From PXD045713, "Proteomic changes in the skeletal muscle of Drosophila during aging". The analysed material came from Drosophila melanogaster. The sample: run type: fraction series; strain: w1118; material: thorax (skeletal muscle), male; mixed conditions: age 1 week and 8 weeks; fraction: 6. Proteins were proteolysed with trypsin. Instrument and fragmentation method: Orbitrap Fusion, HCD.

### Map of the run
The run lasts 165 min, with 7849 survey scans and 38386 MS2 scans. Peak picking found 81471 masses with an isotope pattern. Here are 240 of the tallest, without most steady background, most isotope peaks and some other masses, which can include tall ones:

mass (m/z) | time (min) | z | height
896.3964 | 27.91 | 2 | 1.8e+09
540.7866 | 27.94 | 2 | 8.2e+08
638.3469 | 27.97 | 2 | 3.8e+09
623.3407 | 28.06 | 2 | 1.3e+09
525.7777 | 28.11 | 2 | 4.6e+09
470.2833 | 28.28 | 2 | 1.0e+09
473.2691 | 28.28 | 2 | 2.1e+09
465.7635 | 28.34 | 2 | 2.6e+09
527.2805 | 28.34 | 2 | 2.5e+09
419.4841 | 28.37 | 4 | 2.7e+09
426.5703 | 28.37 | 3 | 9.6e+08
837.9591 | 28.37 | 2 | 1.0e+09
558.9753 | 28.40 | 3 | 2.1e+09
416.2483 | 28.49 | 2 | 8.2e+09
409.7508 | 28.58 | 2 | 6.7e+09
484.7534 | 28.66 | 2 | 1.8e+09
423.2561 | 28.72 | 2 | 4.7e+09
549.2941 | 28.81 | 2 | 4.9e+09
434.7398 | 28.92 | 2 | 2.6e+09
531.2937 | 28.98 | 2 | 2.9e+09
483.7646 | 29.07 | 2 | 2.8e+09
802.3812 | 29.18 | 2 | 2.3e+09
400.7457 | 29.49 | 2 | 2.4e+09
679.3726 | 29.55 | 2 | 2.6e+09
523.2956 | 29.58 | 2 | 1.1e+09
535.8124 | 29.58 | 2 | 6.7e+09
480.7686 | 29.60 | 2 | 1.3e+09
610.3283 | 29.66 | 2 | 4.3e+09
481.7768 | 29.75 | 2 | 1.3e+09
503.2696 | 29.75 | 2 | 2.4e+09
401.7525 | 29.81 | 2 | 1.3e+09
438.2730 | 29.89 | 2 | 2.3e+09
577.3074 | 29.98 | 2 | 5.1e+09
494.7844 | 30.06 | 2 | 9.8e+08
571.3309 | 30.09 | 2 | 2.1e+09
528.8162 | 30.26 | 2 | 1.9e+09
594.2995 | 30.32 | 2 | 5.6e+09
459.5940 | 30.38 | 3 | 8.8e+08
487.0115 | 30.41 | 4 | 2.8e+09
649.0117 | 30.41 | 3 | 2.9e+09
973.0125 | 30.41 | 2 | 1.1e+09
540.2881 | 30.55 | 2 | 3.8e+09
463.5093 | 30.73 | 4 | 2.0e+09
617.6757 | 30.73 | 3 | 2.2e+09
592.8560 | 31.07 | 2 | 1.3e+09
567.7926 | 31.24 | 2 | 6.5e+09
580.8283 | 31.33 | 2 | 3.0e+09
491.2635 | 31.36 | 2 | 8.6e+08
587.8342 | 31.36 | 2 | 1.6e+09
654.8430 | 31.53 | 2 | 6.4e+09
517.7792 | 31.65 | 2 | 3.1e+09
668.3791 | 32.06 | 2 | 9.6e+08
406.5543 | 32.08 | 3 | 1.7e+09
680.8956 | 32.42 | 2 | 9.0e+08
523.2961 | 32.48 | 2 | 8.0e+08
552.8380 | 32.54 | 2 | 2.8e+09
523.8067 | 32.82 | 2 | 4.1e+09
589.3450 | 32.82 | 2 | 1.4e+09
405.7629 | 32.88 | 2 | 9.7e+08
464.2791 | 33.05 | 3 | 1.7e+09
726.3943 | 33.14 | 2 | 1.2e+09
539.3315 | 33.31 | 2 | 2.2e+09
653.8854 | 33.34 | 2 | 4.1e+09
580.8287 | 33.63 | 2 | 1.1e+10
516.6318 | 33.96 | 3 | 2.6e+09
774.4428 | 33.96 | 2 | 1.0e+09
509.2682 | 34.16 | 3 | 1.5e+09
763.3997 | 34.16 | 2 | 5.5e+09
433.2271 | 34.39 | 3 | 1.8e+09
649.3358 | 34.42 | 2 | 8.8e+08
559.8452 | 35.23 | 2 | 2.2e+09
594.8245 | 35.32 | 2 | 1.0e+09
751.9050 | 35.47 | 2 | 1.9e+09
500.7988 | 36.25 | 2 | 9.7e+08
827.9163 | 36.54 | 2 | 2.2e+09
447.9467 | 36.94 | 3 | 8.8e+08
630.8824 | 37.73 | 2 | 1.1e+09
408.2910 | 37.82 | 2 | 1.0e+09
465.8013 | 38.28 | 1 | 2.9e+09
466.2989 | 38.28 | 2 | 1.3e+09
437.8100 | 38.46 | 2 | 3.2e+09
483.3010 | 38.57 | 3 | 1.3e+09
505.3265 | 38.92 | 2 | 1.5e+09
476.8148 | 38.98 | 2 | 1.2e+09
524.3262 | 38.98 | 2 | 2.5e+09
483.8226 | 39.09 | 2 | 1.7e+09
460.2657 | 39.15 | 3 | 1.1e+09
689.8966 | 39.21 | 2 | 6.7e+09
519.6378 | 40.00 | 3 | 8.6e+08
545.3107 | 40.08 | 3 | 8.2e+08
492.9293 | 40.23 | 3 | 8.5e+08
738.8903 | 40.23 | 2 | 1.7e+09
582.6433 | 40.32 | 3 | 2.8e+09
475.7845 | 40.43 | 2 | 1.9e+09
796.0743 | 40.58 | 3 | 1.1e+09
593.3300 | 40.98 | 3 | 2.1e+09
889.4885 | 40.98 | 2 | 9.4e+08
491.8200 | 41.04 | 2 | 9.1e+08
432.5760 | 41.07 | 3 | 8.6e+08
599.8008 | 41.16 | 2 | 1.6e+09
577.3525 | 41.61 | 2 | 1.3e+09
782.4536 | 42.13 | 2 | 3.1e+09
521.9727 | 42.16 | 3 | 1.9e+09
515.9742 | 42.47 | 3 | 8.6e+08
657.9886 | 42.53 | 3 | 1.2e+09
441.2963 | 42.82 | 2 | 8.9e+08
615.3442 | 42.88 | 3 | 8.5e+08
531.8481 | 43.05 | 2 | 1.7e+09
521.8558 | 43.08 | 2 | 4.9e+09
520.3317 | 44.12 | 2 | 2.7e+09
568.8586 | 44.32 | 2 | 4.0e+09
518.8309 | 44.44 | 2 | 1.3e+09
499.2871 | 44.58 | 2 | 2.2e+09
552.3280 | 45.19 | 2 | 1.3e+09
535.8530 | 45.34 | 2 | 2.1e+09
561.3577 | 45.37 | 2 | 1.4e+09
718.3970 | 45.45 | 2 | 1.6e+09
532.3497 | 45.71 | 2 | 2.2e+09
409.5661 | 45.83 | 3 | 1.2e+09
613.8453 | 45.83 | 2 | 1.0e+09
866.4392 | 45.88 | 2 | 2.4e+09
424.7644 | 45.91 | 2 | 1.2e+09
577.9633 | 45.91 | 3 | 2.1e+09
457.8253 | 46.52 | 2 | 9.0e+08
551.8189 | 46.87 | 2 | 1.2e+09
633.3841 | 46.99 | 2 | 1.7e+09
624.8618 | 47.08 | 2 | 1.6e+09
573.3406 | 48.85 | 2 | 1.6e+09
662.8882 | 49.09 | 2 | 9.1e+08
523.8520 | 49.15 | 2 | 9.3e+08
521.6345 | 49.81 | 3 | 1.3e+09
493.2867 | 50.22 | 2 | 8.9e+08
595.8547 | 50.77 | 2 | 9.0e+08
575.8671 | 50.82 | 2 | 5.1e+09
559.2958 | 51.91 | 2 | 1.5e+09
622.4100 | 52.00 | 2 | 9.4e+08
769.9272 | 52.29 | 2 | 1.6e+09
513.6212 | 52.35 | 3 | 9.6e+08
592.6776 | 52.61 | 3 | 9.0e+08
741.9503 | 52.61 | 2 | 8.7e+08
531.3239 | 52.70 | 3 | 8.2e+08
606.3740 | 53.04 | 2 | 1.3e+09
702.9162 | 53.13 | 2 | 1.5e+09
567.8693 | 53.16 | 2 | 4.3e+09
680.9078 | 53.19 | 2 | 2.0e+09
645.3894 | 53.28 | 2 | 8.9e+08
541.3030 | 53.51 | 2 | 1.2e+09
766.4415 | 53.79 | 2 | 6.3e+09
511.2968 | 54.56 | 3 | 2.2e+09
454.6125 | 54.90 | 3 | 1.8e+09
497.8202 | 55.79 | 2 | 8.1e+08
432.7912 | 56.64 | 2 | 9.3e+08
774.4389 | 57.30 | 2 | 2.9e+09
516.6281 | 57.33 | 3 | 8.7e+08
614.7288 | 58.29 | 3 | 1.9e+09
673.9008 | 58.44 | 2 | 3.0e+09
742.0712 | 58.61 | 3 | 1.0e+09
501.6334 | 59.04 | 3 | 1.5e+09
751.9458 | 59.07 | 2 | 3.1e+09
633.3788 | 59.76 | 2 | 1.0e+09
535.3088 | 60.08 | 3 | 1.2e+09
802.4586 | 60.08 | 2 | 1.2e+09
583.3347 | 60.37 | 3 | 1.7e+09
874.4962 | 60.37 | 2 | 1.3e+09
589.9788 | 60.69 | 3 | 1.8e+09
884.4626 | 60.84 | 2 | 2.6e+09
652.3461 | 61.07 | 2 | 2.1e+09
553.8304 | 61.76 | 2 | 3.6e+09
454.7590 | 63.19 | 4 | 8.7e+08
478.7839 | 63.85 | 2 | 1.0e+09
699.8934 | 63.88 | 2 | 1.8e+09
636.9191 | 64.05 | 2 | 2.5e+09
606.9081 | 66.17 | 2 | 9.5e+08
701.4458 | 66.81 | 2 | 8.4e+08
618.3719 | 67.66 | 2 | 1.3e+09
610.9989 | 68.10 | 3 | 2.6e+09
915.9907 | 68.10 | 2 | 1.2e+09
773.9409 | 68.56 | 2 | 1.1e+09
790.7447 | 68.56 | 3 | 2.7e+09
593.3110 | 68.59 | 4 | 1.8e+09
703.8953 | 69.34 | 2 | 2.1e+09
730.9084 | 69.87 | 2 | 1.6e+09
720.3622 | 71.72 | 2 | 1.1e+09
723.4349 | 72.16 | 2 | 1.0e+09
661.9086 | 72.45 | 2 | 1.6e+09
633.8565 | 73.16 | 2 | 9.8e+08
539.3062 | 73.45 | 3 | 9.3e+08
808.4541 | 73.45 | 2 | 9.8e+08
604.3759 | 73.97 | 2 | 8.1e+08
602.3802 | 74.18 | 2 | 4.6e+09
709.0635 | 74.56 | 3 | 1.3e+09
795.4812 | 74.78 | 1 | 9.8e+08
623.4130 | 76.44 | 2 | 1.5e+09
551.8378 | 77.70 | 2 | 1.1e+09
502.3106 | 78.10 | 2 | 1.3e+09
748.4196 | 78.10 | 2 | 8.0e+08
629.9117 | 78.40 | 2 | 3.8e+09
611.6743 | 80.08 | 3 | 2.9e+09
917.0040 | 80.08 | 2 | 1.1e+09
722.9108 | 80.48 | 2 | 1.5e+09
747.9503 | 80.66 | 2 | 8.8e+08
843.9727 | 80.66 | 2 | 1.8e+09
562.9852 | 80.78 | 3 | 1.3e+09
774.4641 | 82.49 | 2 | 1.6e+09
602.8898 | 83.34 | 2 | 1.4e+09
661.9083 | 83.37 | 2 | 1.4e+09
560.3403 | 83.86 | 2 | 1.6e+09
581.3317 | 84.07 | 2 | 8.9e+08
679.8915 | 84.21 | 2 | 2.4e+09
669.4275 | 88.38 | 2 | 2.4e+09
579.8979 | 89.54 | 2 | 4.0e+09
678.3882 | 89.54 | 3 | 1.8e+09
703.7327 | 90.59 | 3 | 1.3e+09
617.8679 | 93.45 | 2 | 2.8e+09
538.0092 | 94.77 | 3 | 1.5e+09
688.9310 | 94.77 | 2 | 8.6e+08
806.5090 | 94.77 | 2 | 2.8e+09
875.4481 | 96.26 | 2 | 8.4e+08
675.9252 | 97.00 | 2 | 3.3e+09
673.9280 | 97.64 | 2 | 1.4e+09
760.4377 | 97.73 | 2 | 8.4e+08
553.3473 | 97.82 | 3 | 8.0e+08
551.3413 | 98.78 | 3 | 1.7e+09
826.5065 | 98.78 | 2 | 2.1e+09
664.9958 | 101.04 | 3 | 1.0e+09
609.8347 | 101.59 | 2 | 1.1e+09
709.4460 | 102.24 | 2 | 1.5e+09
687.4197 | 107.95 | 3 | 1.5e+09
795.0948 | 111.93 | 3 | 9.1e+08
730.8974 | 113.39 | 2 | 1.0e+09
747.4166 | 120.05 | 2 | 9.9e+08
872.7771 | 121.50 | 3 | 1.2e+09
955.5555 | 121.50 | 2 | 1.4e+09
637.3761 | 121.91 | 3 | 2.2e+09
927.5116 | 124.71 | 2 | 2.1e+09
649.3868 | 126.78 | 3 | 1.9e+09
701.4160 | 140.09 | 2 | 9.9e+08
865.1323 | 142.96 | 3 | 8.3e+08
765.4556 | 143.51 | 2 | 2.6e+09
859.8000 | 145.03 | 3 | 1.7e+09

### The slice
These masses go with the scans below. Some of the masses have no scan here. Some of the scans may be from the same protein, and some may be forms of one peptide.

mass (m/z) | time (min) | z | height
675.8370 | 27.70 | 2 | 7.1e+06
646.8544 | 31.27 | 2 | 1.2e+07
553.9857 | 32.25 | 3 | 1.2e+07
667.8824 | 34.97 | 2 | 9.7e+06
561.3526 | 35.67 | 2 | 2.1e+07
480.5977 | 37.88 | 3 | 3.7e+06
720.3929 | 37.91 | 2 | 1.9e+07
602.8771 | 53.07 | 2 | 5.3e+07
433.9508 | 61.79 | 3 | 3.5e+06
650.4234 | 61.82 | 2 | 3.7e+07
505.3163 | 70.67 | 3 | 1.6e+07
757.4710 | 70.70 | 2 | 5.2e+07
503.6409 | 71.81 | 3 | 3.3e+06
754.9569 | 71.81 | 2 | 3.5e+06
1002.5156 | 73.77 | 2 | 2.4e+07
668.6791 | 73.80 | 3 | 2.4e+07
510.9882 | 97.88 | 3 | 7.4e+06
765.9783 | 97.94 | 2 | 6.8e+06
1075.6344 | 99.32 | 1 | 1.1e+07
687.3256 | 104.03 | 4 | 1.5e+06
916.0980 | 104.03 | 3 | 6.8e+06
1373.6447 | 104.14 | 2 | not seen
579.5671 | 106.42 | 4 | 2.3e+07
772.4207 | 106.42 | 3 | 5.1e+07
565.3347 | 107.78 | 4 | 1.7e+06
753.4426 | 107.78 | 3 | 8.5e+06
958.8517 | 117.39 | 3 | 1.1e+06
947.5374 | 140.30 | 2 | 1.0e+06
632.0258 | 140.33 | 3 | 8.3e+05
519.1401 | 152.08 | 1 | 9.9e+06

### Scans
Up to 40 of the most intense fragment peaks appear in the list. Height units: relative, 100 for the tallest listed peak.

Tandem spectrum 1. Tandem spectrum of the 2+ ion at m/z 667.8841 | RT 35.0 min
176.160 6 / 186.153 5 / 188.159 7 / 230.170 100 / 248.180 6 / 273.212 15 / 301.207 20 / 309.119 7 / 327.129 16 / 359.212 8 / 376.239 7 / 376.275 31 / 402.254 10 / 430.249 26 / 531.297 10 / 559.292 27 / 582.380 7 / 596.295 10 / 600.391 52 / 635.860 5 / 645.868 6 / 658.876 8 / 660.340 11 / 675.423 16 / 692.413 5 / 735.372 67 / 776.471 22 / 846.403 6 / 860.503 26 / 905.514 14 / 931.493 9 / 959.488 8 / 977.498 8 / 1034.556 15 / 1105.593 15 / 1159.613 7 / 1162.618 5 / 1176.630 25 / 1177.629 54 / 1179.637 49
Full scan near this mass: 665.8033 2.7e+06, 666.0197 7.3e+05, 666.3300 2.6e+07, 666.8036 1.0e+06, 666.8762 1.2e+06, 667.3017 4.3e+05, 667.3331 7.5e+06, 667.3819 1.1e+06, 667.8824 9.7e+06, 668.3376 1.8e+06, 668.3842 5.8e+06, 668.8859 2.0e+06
Interpreted peaks:
376.275,y1
735.372,y4
600.391,b4
959.488,b7
582.380,b4-H2O
931.493,a7
658.876,p-H2O 2+
230.170,whole tag
Ranked matches:
#1 [+229.1629]-VVATDEDK[+229.1629] (toss-up)
#2 [+229.1629]-IDDSEGLK[+229.1629] (long shot)

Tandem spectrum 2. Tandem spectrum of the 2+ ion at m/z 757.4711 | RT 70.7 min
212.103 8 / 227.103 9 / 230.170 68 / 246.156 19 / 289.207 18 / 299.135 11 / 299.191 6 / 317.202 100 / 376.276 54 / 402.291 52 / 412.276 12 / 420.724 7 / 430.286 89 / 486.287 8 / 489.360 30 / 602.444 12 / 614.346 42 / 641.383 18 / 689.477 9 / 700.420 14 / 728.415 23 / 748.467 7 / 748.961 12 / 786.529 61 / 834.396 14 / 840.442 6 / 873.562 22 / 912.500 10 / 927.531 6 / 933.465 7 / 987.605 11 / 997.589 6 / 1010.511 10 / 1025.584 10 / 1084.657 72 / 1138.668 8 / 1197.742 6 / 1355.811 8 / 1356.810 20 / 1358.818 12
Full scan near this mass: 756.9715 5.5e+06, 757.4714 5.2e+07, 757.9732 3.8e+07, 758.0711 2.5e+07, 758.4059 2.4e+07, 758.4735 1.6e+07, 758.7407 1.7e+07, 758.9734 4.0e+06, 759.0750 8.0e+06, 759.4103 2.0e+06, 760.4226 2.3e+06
Interpreted peaks:
376.276,y1
489.360,y2
602.444,y3
689.477,y4
786.529,y5
873.562,y6
987.605,y7
1084.657,y8
1197.742,y9
317.202,b1
430.286,b2
641.383,b4
728.415,b5
912.500,b7
1025.584,b8
1138.668,b9
412.276,b2-H2O
289.207,a1
402.291,a2
700.420,a5
997.589,a8
748.467,p-H2O 2+
748.961,p-NH3 2+
212.103,PN internal
299.135,PNS internal
230.170,whole tag
Ranked matches:
#1 [+229.1629]-SLPNSPSLLK[+229.1629] (near certain)
Probable second peptide in the scan: [+229.1629]-AANQPESTIVVVGTVTDDAR, 3+, precursor 758.07. Ions: y2 246.156, b3 486.287, b4 614.346, y8 834.396, b6 840.442, y9 933.465

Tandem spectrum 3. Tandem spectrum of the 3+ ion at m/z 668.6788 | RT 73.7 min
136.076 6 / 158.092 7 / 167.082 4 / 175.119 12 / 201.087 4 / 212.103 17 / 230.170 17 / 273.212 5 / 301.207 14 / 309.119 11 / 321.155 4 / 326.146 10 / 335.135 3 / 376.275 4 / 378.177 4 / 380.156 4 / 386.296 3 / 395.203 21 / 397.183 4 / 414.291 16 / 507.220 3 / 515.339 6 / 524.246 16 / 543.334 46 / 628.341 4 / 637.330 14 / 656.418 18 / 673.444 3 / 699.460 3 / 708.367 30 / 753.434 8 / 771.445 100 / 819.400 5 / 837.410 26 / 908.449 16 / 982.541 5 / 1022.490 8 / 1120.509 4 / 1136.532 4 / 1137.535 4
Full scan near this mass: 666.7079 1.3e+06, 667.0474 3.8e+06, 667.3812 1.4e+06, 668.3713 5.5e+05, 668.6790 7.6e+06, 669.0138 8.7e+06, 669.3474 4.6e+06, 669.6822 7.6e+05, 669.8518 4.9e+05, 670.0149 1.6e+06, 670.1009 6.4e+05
Interpreted peaks:
175.119,y1
395.203,y3
524.246,y4
637.330,y5
708.367,y6
837.410,y7
908.449,y8
1022.490,y9
1136.532,y10
301.207,b1
414.291,b2
543.334,b3
656.418,b4
771.445,b5
982.541,b7
158.092,y1-NH3
321.155,y2-NH3
378.177,y3-NH3
507.220,y4-NH3
819.400,y7-H2O
753.434,b5-H2O
273.212,a1
386.296,a2
515.339,a3
201.087,AE internal
212.103,PN internal
326.146,PNN internal
397.183,PNNA internal
136.076,immonium Y
230.170,whole tag
1137.535,y10 iso1
Ranked matches:
#1 [+229.1629]-ALELDPNNAEAIEGYR (near certain)

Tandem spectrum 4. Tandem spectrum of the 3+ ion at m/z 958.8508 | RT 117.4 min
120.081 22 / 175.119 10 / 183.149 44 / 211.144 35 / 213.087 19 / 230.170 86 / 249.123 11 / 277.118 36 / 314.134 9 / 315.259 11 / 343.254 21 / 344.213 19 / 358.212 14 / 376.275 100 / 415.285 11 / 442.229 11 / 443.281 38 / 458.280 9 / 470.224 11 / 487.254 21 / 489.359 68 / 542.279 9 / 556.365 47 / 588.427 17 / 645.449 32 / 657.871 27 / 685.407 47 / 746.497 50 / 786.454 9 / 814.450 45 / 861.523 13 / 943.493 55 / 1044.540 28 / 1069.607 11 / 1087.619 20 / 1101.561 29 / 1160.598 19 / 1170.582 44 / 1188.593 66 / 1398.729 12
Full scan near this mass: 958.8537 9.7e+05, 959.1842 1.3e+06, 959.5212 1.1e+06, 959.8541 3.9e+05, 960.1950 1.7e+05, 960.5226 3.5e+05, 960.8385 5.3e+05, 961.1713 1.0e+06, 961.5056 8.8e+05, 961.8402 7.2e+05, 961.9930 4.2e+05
Interpreted peaks:
376.275,y1
489.359,y2
588.427,y3
645.449,y4
746.497,y5
861.523,y6
1087.619,y8
344.213,b1
443.281,b2
556.365,b3
685.407,b4
814.450,b5
943.493,b6
1044.540,b7
1101.561,b8
1188.593,b9
1398.729,b11
1069.607,y8-H2O
786.454,y12-H2O 2+
1170.582,b9-H2O
415.285,a2
1160.598,a9
183.149,PI-CO internal
211.144,PI internal
213.087,PD internal
249.123,FE-CO internal
277.118,FE internal
314.134,PDT internal
358.212,PIF internal
470.224,PDTGV internal
487.254,PIFE internal
120.081,immonium F
230.170,whole tag
Ranked matches:
#1 [+229.1629]-NVIEEETGSPIFEIEPDTGVIK[+229.1629] (near certain)

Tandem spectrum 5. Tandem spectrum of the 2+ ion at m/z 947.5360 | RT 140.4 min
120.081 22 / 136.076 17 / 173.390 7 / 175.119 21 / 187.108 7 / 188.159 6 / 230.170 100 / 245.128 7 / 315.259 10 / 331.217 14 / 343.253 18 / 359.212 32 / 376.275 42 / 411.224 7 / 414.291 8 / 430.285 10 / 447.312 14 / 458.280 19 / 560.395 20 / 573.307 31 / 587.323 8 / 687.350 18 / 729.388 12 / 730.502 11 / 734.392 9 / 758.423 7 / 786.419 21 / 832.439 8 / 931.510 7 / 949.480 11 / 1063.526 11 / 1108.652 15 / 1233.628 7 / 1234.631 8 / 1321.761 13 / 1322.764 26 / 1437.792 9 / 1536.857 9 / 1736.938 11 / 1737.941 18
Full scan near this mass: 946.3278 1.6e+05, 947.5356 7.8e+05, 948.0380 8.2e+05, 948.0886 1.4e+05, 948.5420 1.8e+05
Interpreted peaks:
175.119,y1
1108.652,y9
1321.761,y11
359.212,b1
458.280,b2
573.307,b3
687.350,b4
786.419,b5
949.480,b6
1063.526,b7
1233.628,b9
331.217,a1
430.285,a2
758.423,a5
120.081,immonium F
136.076,immonium Y
230.170,whole tag
1234.631,b9 iso1
Ranked matches:
#1 [+229.1629]-EVDNVYNLGLILFR (near certain)

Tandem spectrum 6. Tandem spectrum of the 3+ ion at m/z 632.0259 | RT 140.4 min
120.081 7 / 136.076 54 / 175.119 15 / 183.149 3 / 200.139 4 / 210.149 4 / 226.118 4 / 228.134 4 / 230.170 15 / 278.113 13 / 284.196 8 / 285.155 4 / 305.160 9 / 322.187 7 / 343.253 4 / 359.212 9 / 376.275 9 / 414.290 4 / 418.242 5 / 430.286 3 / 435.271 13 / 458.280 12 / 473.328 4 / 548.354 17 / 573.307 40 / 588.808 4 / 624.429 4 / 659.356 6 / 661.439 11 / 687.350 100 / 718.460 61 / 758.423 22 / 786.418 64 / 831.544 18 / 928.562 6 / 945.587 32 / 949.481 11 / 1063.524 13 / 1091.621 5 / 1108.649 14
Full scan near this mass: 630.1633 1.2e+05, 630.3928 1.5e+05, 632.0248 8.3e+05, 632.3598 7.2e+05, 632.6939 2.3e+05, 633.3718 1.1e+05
The same neutral mass as scan 5, at another charge and at about the same time. Recurring here: scan 5's b2, b3, b4, b5, b6, b7, y1 and y9.
Interpreted peaks:
175.119,y1
322.187,y2
435.271,y3
548.354,y4
661.439,y5
718.460,y6
831.544,y7
945.587,y8
1108.649,y9
359.212,b1
458.280,b2
573.307,b3
687.350,b4
786.418,b5
949.481,b6
1063.524,b7
305.160,y2-NH3
418.242,y3-NH3
928.562,y8-NH3
1091.621,y9-NH3
430.286,a2
659.356,a4
758.423,a5
200.139,NL-CO internal
228.134,NL internal
278.113,YN internal
284.196,LGL internal
285.155,NLG internal
120.081,immonium F
136.076,immonium Y
230.170,whole tag
Ranked matches:
#1 [+229.1629]-EVDNVYNLGLILFR (near certain)

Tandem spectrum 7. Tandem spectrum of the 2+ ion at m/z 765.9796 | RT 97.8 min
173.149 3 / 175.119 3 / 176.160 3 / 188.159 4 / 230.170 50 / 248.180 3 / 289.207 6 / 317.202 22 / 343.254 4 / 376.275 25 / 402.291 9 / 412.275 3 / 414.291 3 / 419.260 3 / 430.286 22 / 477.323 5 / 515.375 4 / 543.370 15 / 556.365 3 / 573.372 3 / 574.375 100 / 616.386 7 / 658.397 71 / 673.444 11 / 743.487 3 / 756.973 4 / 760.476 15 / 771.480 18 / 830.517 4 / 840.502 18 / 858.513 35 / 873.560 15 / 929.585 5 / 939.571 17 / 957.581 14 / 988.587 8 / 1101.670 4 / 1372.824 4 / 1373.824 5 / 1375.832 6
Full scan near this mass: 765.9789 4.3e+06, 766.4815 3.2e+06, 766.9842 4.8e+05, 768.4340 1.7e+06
Interpreted peaks:
376.275,y1
477.323,y2
574.375,y3
673.444,y4
760.476,y5
873.560,y6
988.587,y7
1101.670,y8
317.202,b1
430.286,b2
543.370,b3
658.397,b4
771.480,b5
858.513,b6
957.581,b7
556.365,y3-H2O
412.275,b2-H2O
840.502,b6-H2O
939.571,b7-H2O
289.207,a1
402.291,a2
515.375,a3
743.487,a5
830.517,a6
929.585,a7
756.973,p-H2O 2+
230.170,whole tag
Ranked matches:
#1 [+229.1629]-SLLDISVPTK[+229.1629] (near certain)

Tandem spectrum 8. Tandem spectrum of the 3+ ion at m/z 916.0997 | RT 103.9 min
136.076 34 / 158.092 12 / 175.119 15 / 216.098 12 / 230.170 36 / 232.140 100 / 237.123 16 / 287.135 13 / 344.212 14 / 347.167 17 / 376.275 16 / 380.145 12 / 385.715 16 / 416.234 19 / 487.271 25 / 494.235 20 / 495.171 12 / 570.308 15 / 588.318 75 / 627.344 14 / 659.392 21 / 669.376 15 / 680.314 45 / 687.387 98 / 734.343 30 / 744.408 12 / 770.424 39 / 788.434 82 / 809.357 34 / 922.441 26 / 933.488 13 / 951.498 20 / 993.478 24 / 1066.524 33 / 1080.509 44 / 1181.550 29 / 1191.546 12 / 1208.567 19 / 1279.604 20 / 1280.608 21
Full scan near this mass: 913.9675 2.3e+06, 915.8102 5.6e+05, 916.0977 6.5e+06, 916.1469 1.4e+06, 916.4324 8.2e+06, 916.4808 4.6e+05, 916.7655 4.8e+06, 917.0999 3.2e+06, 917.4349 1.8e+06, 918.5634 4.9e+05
Interpreted peaks:
175.119,y1
232.140,y2
347.167,y3
494.235,y4
680.314,y5
809.357,y6
922.441,y7
993.478,y8
1080.509,y9
1208.567,y10
1279.604,y11
416.234,b2
487.271,b3
588.318,b4
687.387,b5
788.434,b6
951.498,b7
1066.524,b8
1181.550,b9
158.092,y1-NH3
1191.546,y10-NH3
570.308,b4-H2O
669.376,b5-H2O
770.424,b6-H2O
933.488,b7-H2O
659.392,a5
216.098,TN internal
287.135,TNA internal
380.145,TYD internal
495.171,TYDD internal
136.076,immonium Y
230.170,whole tag
1280.608,y11 iso1
Ranked matches:
#1 [+229.1629]-GEATVTYDDTNAAQSAIEWFDGR (near certain)

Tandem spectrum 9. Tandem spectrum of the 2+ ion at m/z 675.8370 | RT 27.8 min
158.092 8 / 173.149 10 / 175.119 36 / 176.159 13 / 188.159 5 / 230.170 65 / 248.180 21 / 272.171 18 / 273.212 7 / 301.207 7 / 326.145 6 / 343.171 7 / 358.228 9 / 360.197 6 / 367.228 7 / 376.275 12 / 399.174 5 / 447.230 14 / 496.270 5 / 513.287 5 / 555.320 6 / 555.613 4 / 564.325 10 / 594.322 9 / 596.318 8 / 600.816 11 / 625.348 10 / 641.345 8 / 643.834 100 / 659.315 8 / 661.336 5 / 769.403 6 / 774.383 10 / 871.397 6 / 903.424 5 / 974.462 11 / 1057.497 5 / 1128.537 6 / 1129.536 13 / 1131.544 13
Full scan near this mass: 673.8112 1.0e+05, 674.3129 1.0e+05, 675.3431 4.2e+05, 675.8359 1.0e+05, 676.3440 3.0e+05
Interpreted peaks:
175.119,y1
360.197,y3
774.383,y8
903.424,y9
974.462,y10
158.092,y1-NH3
343.171,y3-NH3
513.287,b3-CH4SO
641.345,b5-CH4SO
769.403,b6-CH4SO
643.834,p-CH4SO 2+
230.170,whole tag
Ranked matches:
#1 [+229.1629]-M[+15.9949]AEGAQGTGQR (near certain)

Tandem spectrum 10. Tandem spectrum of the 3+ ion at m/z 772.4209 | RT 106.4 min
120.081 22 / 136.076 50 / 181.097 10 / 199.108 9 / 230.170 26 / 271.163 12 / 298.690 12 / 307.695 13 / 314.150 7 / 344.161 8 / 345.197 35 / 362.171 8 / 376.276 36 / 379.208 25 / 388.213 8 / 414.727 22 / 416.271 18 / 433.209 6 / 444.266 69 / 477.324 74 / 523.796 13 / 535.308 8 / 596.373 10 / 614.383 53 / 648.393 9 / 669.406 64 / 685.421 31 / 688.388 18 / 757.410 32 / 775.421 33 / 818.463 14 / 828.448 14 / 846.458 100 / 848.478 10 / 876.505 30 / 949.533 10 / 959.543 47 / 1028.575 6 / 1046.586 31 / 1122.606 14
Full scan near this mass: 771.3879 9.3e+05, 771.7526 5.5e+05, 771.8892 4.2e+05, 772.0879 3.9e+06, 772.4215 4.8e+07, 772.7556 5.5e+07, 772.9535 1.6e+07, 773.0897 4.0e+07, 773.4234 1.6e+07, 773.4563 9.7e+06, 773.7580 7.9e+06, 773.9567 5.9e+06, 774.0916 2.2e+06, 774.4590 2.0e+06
Interpreted peaks:
376.276,y1
477.324,y2
614.383,y3
307.695,y3 2+
685.421,y4
848.478,y5
949.533,y6
1046.586,y7
523.796,y7 2+
345.197,b1
444.266,b2
688.388,b4
775.421,b5
846.458,b6
959.543,b7
1122.606,b8
596.373,y3-H2O
298.690,y3-H2O 2+
1028.575,y7-H2O
757.410,b5-H2O
828.448,b6-H2O
416.271,a2
818.463,a6
181.097,PT-H2O internal
199.108,PT internal
344.161,PTY-H2O internal
362.171,PTY internal
433.209,PTYA internal
120.081,immonium F
136.076,immonium Y
230.170,whole tag
Ranked matches:
#1 [+229.1629]-DVPFSAIYFPTYAHTK[+229.1629] (near certain)
Probable second peptide in the scan: [+229.1629]-GTFIIDPNGILR, 2+, precursor 772.95. Ions: b3 535.308, b4 648.393, y6 669.406, b6 876.505

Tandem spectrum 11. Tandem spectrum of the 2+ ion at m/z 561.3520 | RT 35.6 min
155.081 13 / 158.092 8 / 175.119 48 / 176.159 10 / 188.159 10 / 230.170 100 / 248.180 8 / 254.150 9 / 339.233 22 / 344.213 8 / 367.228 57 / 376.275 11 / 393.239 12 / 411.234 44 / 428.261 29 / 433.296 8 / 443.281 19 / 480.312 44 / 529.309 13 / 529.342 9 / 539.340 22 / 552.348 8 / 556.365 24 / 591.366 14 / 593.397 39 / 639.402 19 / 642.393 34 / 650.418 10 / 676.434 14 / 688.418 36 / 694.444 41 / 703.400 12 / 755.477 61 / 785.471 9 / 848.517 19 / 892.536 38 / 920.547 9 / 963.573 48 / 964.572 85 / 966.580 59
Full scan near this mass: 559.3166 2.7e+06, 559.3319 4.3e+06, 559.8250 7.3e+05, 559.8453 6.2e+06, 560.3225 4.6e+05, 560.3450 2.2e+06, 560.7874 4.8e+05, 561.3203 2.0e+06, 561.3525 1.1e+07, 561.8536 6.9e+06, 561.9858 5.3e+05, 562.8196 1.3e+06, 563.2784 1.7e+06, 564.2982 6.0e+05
Interpreted peaks:
175.119,y1
428.261,y4
529.309,y5
642.393,y6
755.477,y7
367.228,b1
480.312,b2
593.397,b3
694.444,b4
848.517,b6
158.092,y1-NH3
411.234,y4-NH3
676.434,b4-H2O
339.233,a1
552.348,p-H2O 2+
155.081,PG internal
254.150,PGV internal
230.170,whole tag
Ranked matches:
#1 [+229.1629]-HLLTPGVR (near certain)

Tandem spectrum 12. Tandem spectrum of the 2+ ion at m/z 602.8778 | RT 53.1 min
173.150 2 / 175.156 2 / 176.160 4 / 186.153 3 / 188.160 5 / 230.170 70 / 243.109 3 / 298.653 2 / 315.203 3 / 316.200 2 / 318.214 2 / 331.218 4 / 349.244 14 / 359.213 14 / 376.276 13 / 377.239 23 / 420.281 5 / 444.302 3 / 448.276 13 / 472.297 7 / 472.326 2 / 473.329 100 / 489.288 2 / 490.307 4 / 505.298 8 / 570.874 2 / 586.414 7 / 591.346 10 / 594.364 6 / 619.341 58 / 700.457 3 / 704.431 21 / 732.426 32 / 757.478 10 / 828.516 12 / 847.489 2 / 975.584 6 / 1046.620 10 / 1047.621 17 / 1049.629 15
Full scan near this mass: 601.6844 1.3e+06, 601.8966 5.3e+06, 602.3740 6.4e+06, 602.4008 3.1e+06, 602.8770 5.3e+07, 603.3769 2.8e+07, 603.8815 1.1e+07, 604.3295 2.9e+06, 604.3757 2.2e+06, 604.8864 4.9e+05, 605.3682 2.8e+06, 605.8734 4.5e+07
Interpreted peaks:
376.276,y1
473.329,y2
586.414,y3
700.457,y4
757.478,y5
828.516,y6
377.239,b1
448.276,b2
505.298,b3
619.341,b4
732.426,b5
349.244,a1
420.281,a2
591.346,a4
704.431,a5
594.364,p-NH3 2+
243.109,AGN internal
230.170,whole tag
Ranked matches:
#1 [+229.1629]-FAGNIPK[+229.1629] (near certain)

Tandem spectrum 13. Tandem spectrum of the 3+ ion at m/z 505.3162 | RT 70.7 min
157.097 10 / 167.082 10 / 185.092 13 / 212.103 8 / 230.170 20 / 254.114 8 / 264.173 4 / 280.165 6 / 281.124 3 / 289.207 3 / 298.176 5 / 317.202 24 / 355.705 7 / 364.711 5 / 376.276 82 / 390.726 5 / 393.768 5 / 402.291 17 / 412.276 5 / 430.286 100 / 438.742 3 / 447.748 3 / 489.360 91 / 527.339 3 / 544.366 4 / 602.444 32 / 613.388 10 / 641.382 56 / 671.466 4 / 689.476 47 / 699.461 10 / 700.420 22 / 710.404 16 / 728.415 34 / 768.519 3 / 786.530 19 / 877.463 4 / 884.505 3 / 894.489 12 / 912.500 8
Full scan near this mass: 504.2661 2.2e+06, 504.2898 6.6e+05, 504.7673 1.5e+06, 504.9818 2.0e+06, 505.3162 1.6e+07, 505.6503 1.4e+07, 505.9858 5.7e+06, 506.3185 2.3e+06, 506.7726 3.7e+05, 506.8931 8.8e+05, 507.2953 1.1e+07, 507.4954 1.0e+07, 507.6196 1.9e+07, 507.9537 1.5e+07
Same neutral mass as scan 2, in a different charge state and at about the same time. Recurring here: that scan's b4, b5, b7, y1, y2, y3, y4 and y5.
Interpreted peaks:
376.276,y1
489.360,y2
602.444,y3
689.476,y4
786.530,y5
393.768,y5 2+
317.202,b1
430.286,b2
527.339,b3
641.382,b4
728.415,b5
912.500,b7
671.466,y4-H2O
768.519,y5-H2O
412.276,b2-H2O
710.404,b5-H2O
894.489,b7-H2O
289.207,a1
402.291,a2
613.388,a4
700.420,a5
884.505,a7
157.097,SP-CO internal
167.082,SP-H2O internal
185.092,SP internal
212.103,PN internal
280.165,PSL-H2O internal
298.176,PSL internal
230.170,whole tag
Ranked matches:
#1 [+229.1629]-SLPNSPSLLK[+229.1629] (near certain)

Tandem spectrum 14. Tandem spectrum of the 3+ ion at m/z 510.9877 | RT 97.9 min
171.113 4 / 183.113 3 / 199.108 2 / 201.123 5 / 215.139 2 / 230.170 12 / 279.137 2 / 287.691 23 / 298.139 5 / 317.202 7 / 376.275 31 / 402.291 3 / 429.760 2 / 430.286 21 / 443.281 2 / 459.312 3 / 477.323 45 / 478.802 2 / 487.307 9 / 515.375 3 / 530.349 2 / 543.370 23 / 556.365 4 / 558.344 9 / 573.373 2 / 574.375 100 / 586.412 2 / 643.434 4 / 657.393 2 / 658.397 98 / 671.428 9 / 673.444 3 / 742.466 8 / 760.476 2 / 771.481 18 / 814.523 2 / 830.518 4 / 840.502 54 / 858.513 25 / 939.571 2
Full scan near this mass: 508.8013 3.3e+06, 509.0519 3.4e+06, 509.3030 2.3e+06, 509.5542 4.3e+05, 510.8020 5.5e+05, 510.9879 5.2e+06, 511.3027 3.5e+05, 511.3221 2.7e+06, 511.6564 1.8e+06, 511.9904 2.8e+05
Same neutral mass as scan 7, in a different charge state and at about the same time. Shared peaks include scan 7's b4, b5, b6, y1, y2, y3, y4 and y5.
Interpreted peaks:
376.275,y1
477.323,y2
574.375,y3
287.691,y3 2+
673.444,y4
760.476,y5
317.202,b1
430.286,b2
543.370,b3
658.397,b4
771.481,b5
858.513,b6
459.312,y2-H2O
556.365,y3-H2O
742.466,y5-H2O
840.502,b6-H2O
939.571,b7-H2O
402.291,a2
515.375,a3
830.518,a6
171.113,PT-CO internal
183.113,IS-H2O internal
199.108,PT internal
201.123,IS internal
230.170,whole tag
Ranked matches:
#1 [+229.1629]-SLLDISVPTK[+229.1629] (near certain)

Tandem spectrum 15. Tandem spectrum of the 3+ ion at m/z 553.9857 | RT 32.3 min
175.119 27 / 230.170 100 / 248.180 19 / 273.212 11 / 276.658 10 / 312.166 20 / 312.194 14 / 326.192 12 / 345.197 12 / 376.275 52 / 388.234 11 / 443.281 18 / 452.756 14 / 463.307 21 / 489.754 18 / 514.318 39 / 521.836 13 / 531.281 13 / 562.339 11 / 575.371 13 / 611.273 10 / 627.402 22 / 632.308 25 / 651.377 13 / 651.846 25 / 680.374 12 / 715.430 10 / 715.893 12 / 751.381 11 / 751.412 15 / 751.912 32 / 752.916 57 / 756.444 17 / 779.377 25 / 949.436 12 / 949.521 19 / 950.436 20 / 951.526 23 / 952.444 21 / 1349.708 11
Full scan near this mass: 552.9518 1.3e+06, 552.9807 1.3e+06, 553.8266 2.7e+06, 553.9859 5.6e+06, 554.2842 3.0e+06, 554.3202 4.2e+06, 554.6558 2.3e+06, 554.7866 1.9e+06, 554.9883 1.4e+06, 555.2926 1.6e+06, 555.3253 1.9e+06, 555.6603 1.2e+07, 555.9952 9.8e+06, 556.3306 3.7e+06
Interpreted peaks:
376.275,y1
388.234,y4 2+
452.756,y5 2+
680.374,y10 2+
443.281,b3
514.318,b4
627.402,b5
756.444,b6
273.212,a1
230.170,whole tag
Ranked matches:
#1 [+229.1629]-AAAALEENERK[+229.1629] (near certain)

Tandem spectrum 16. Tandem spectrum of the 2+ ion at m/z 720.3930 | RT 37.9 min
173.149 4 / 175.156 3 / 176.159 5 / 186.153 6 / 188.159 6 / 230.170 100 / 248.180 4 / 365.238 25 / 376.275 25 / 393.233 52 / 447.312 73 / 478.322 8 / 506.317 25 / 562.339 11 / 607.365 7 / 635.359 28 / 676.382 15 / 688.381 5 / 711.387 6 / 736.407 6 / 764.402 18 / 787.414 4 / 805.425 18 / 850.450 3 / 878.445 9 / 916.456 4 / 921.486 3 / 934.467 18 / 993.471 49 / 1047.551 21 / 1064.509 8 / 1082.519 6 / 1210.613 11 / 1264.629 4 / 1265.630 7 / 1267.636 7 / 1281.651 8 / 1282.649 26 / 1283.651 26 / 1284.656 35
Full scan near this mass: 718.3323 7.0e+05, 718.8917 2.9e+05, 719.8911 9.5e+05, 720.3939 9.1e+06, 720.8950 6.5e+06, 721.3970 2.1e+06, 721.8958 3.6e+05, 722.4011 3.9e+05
Interpreted peaks:
376.275,y1
447.312,y2
562.339,y3
676.382,y4
805.425,y5
934.467,y6
1047.551,y7
393.233,b1
506.317,b2
635.359,b3
764.402,b4
878.445,b5
993.471,b6
1064.509,b7
787.414,y5-H2O
916.456,y6-H2O
365.238,a1
478.322,a2
607.365,a3
736.407,a4
850.450,a5
711.387,p-H2O 2+
230.170,whole tag
Ranked matches:
#1 [+229.1629]-YLEENDAK[+229.1629] (near certain)

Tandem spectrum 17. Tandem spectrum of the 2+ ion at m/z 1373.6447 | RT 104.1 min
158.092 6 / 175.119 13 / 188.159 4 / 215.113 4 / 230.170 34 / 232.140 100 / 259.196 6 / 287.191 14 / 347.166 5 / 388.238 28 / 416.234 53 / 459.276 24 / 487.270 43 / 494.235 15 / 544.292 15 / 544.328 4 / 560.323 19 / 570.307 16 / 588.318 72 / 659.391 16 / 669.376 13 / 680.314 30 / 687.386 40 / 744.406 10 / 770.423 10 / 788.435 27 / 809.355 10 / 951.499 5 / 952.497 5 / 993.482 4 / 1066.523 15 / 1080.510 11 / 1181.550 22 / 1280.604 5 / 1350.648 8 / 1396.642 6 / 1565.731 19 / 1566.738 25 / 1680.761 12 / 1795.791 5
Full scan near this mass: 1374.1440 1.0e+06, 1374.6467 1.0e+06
Same neutral mass as scan 8, at another charge and at about the same time. The peaks in common include that scan's y1, y2, y3, y4, y5, y6, y8 and y9.
Interpreted peaks:
175.119,y1
232.140,y2
347.166,y3
494.235,y4
680.314,y5
809.355,y6
993.482,y8
1080.510,y9
1350.648,y12
1565.731,y14
1680.761,y15
1795.791,y16
287.191,b1
416.234,b2
487.270,b3
588.318,b4
687.386,b5
788.435,b6
951.499,b7
1066.523,b8
1181.550,b9
1396.642,b11
158.092,y1-NH3
215.113,y2-NH3
570.307,b4-H2O
669.376,b5-H2O
770.423,b6-H2O
259.196,a1
388.238,a2
459.276,a3
560.323,a4
659.391,a5
230.170,whole tag
952.497,b7 iso1
1566.738,y14 iso1
Ranked matches:
#1 [+229.1629]-GEATVTYDDTNAAQSAIEWFDGR (near certain)

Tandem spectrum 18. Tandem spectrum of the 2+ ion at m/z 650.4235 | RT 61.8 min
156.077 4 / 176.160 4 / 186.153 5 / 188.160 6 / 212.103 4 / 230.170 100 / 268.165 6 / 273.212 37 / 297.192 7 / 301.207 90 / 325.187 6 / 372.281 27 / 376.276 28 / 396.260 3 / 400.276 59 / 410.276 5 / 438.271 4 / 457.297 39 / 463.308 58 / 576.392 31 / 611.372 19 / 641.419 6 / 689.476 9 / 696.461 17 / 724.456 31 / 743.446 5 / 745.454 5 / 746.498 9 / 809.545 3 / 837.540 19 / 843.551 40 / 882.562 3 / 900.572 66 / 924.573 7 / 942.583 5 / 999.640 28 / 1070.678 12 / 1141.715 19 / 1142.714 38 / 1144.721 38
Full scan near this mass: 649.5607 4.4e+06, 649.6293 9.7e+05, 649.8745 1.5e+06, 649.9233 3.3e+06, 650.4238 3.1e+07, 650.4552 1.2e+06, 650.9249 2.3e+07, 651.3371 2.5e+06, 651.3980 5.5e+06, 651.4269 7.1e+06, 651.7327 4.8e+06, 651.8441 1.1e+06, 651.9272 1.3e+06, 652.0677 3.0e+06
Interpreted peaks:
376.276,y1
463.308,y2
576.392,y3
689.476,y4
746.498,y5
843.551,y6
900.572,y7
999.640,y8
301.207,b1
400.276,b2
457.297,b3
611.372,b5
724.456,b6
837.540,b7
924.573,b8
882.562,y7-H2O
273.212,a1
372.281,a2
696.461,a6
809.545,a7
641.419,p-H2O 2+
212.103,GPG internal
268.165,PGL internal
325.187,GPGL internal
230.170,whole tag
Ranked matches:
#1 [+229.1629]-AVGPGLISK[+229.1629] (near certain)

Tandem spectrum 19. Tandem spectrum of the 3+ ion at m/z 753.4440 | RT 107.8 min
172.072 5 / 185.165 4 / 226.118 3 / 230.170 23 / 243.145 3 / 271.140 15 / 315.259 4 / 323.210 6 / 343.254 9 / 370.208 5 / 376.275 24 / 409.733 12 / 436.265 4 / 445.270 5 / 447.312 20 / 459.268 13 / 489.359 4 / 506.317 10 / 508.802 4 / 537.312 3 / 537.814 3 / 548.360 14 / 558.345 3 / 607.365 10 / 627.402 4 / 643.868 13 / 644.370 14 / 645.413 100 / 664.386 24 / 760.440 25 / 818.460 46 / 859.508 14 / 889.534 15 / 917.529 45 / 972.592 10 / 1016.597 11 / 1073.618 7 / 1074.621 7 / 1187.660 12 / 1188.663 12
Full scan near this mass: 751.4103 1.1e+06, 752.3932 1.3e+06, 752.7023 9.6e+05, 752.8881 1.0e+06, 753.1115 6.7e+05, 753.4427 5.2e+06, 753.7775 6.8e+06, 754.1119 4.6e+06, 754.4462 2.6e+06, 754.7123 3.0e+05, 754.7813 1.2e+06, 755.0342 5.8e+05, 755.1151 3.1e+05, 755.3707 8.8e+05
Interpreted peaks:
376.275,y1
447.312,y2
548.360,y3
645.413,y4
323.210,y4 2+
760.440,y5
859.508,y6
972.592,y7
343.254,b1
506.317,b2
607.365,b3
664.386,b4
818.460,b6
917.529,b7
1016.597,b8
1073.618,b9
1187.660,b10
627.402,y4-H2O
315.259,a1
889.534,a7
172.072,GN internal
271.140,VGN internal
370.208,VVGN internal
230.170,whole tag
1074.621,b9 iso1
1188.663,b10 iso1
Ranked matches:
#1 [+229.1629]-LYTGPGVVGNVLVDPTAK[+229.1629] (near certain)

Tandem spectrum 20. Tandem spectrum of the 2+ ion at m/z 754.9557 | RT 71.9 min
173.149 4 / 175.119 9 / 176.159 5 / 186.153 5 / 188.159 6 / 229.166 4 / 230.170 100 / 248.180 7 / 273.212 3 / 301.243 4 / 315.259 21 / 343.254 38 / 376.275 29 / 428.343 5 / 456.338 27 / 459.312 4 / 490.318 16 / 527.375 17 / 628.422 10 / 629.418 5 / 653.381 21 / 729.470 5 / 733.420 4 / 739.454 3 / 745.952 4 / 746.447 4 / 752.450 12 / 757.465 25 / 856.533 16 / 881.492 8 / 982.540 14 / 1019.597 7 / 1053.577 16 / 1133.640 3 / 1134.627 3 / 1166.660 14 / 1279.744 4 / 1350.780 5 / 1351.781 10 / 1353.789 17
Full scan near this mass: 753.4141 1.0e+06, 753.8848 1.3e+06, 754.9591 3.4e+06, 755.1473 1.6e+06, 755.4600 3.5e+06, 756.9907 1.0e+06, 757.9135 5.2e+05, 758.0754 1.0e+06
Interpreted peaks:
376.275,y1
490.318,y2
653.381,y3
752.450,y4
881.492,y5
982.540,y6
1053.577,y7
1166.660,y8
343.254,b1
456.338,b2
527.375,b3
628.422,b4
757.465,b5
856.533,b6
1019.597,b7
1133.640,b8
739.454,b5-H2O
315.259,a1
428.343,a2
729.470,a5
745.952,p-H2O 2+
746.447,p-NH3 2+
230.170,whole tag
Ranked matches:
#1 [+229.1629]-LLATEVYNK[+229.1629] (near certain)

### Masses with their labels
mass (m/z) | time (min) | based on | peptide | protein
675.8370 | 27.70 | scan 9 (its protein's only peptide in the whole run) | [+229.1629]-M[+15.9949]AEGAQGTGQR | EMC4 (rests on one peptide)
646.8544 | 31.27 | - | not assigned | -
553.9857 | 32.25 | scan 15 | [+229.1629]-AAAALEENERK[+229.1629] | Pep
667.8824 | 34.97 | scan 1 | [+229.1629]-VVATDEDK[+229.1629] (only a guess) | CadN, if the peptide is right
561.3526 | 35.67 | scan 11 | [+229.1629]-HLLTPGVR | Aralar
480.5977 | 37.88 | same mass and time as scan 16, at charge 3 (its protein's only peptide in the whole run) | [+229.1629]-YLEENDAK[+229.1629] | Peroxin-19 (H0RND5) (rests on one peptide)
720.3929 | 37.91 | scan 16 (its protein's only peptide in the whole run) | [+229.1629]-YLEENDAK[+229.1629] | Peroxin-19 (H0RND5) (rests on one peptide)
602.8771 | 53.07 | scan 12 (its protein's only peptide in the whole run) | [+229.1629]-FAGNIPK[+229.1629] | AspRS (rests on one peptide)
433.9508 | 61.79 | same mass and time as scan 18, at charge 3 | [+229.1629]-AVGPGLISK[+229.1629] | Pep
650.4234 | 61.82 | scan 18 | [+229.1629]-AVGPGLISK[+229.1629] | Pep
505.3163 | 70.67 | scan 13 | [+229.1629]-SLPNSPSLLK[+229.1629] | a variant or close relative of Aralar
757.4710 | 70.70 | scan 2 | [+229.1629]-SLPNSPSLLK[+229.1629] | a variant or close relative of Aralar
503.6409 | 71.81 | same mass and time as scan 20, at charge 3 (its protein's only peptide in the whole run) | [+229.1629]-LLATEVYNK[+229.1629] | Suv3 (rests on one peptide)
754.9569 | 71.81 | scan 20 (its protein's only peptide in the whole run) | [+229.1629]-LLATEVYNK[+229.1629] | Suv3 (rests on one peptide)
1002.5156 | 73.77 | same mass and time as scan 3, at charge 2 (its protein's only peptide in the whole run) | [+229.1629]-ALELDPNNAEAIEGYR | Stip1 (rests on one peptide)
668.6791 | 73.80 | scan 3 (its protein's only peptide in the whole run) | [+229.1629]-ALELDPNNAEAIEGYR | Stip1 (rests on one peptide)
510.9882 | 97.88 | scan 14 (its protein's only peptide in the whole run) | [+229.1629]-SLLDISVPTK[+229.1629] | Tapdelta (rests on one peptide)
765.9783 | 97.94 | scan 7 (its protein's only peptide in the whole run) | [+229.1629]-SLLDISVPTK[+229.1629] | Tapdelta (rests on one peptide)
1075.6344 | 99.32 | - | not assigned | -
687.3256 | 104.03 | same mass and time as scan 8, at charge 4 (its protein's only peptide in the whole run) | [+229.1629]-GEATVTYDDTNAAQSAIEWFDGR | caz (rests on one peptide)
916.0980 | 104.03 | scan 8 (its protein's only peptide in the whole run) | [+229.1629]-GEATVTYDDTNAAQSAIEWFDGR | caz (rests on one peptide)
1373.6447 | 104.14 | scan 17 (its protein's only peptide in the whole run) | [+229.1629]-GEATVTYDDTNAAQSAIEWFDGR | caz (rests on one peptide)
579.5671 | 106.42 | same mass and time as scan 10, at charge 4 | [+229.1629]-DVPFSAIYFPTYAHTK[+229.1629] | Aralar
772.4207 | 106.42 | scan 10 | [+229.1629]-DVPFSAIYFPTYAHTK[+229.1629] | Aralar
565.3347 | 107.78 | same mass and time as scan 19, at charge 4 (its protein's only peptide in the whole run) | [+229.1629]-LYTGPGVVGNVLVDPTAK[+229.1629] | Gmppb (rests on one peptide)
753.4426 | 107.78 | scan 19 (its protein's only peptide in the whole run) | [+229.1629]-LYTGPGVVGNVLVDPTAK[+229.1629] | Gmppb (rests on one peptide)
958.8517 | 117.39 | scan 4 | [+229.1629]-NVIEEETGSPIFEIEPDTGVIK[+229.1629] | CadN
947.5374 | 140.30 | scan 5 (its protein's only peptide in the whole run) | [+229.1629]-EVDNVYNLGLILFR | Cul3 (rests on one peptide)
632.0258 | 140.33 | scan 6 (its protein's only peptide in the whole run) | [+229.1629]-EVDNVYNLGLILFR | Cul3 (rests on one peptide)
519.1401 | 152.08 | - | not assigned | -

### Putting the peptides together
- Scans 2, 10, 11 and 13: 3 peptides of Electrogenic aspartate/glutamate antiporter Aralar, mitochondrial (Aralar, Q9VA73) or of its close relatives.
- Scans 15 and 18: 2 peptides of Zinc finger protein on ecdysone puffs (Pep, P41073). These scans cover residues 477-485 and 535-545 of its 716 residues.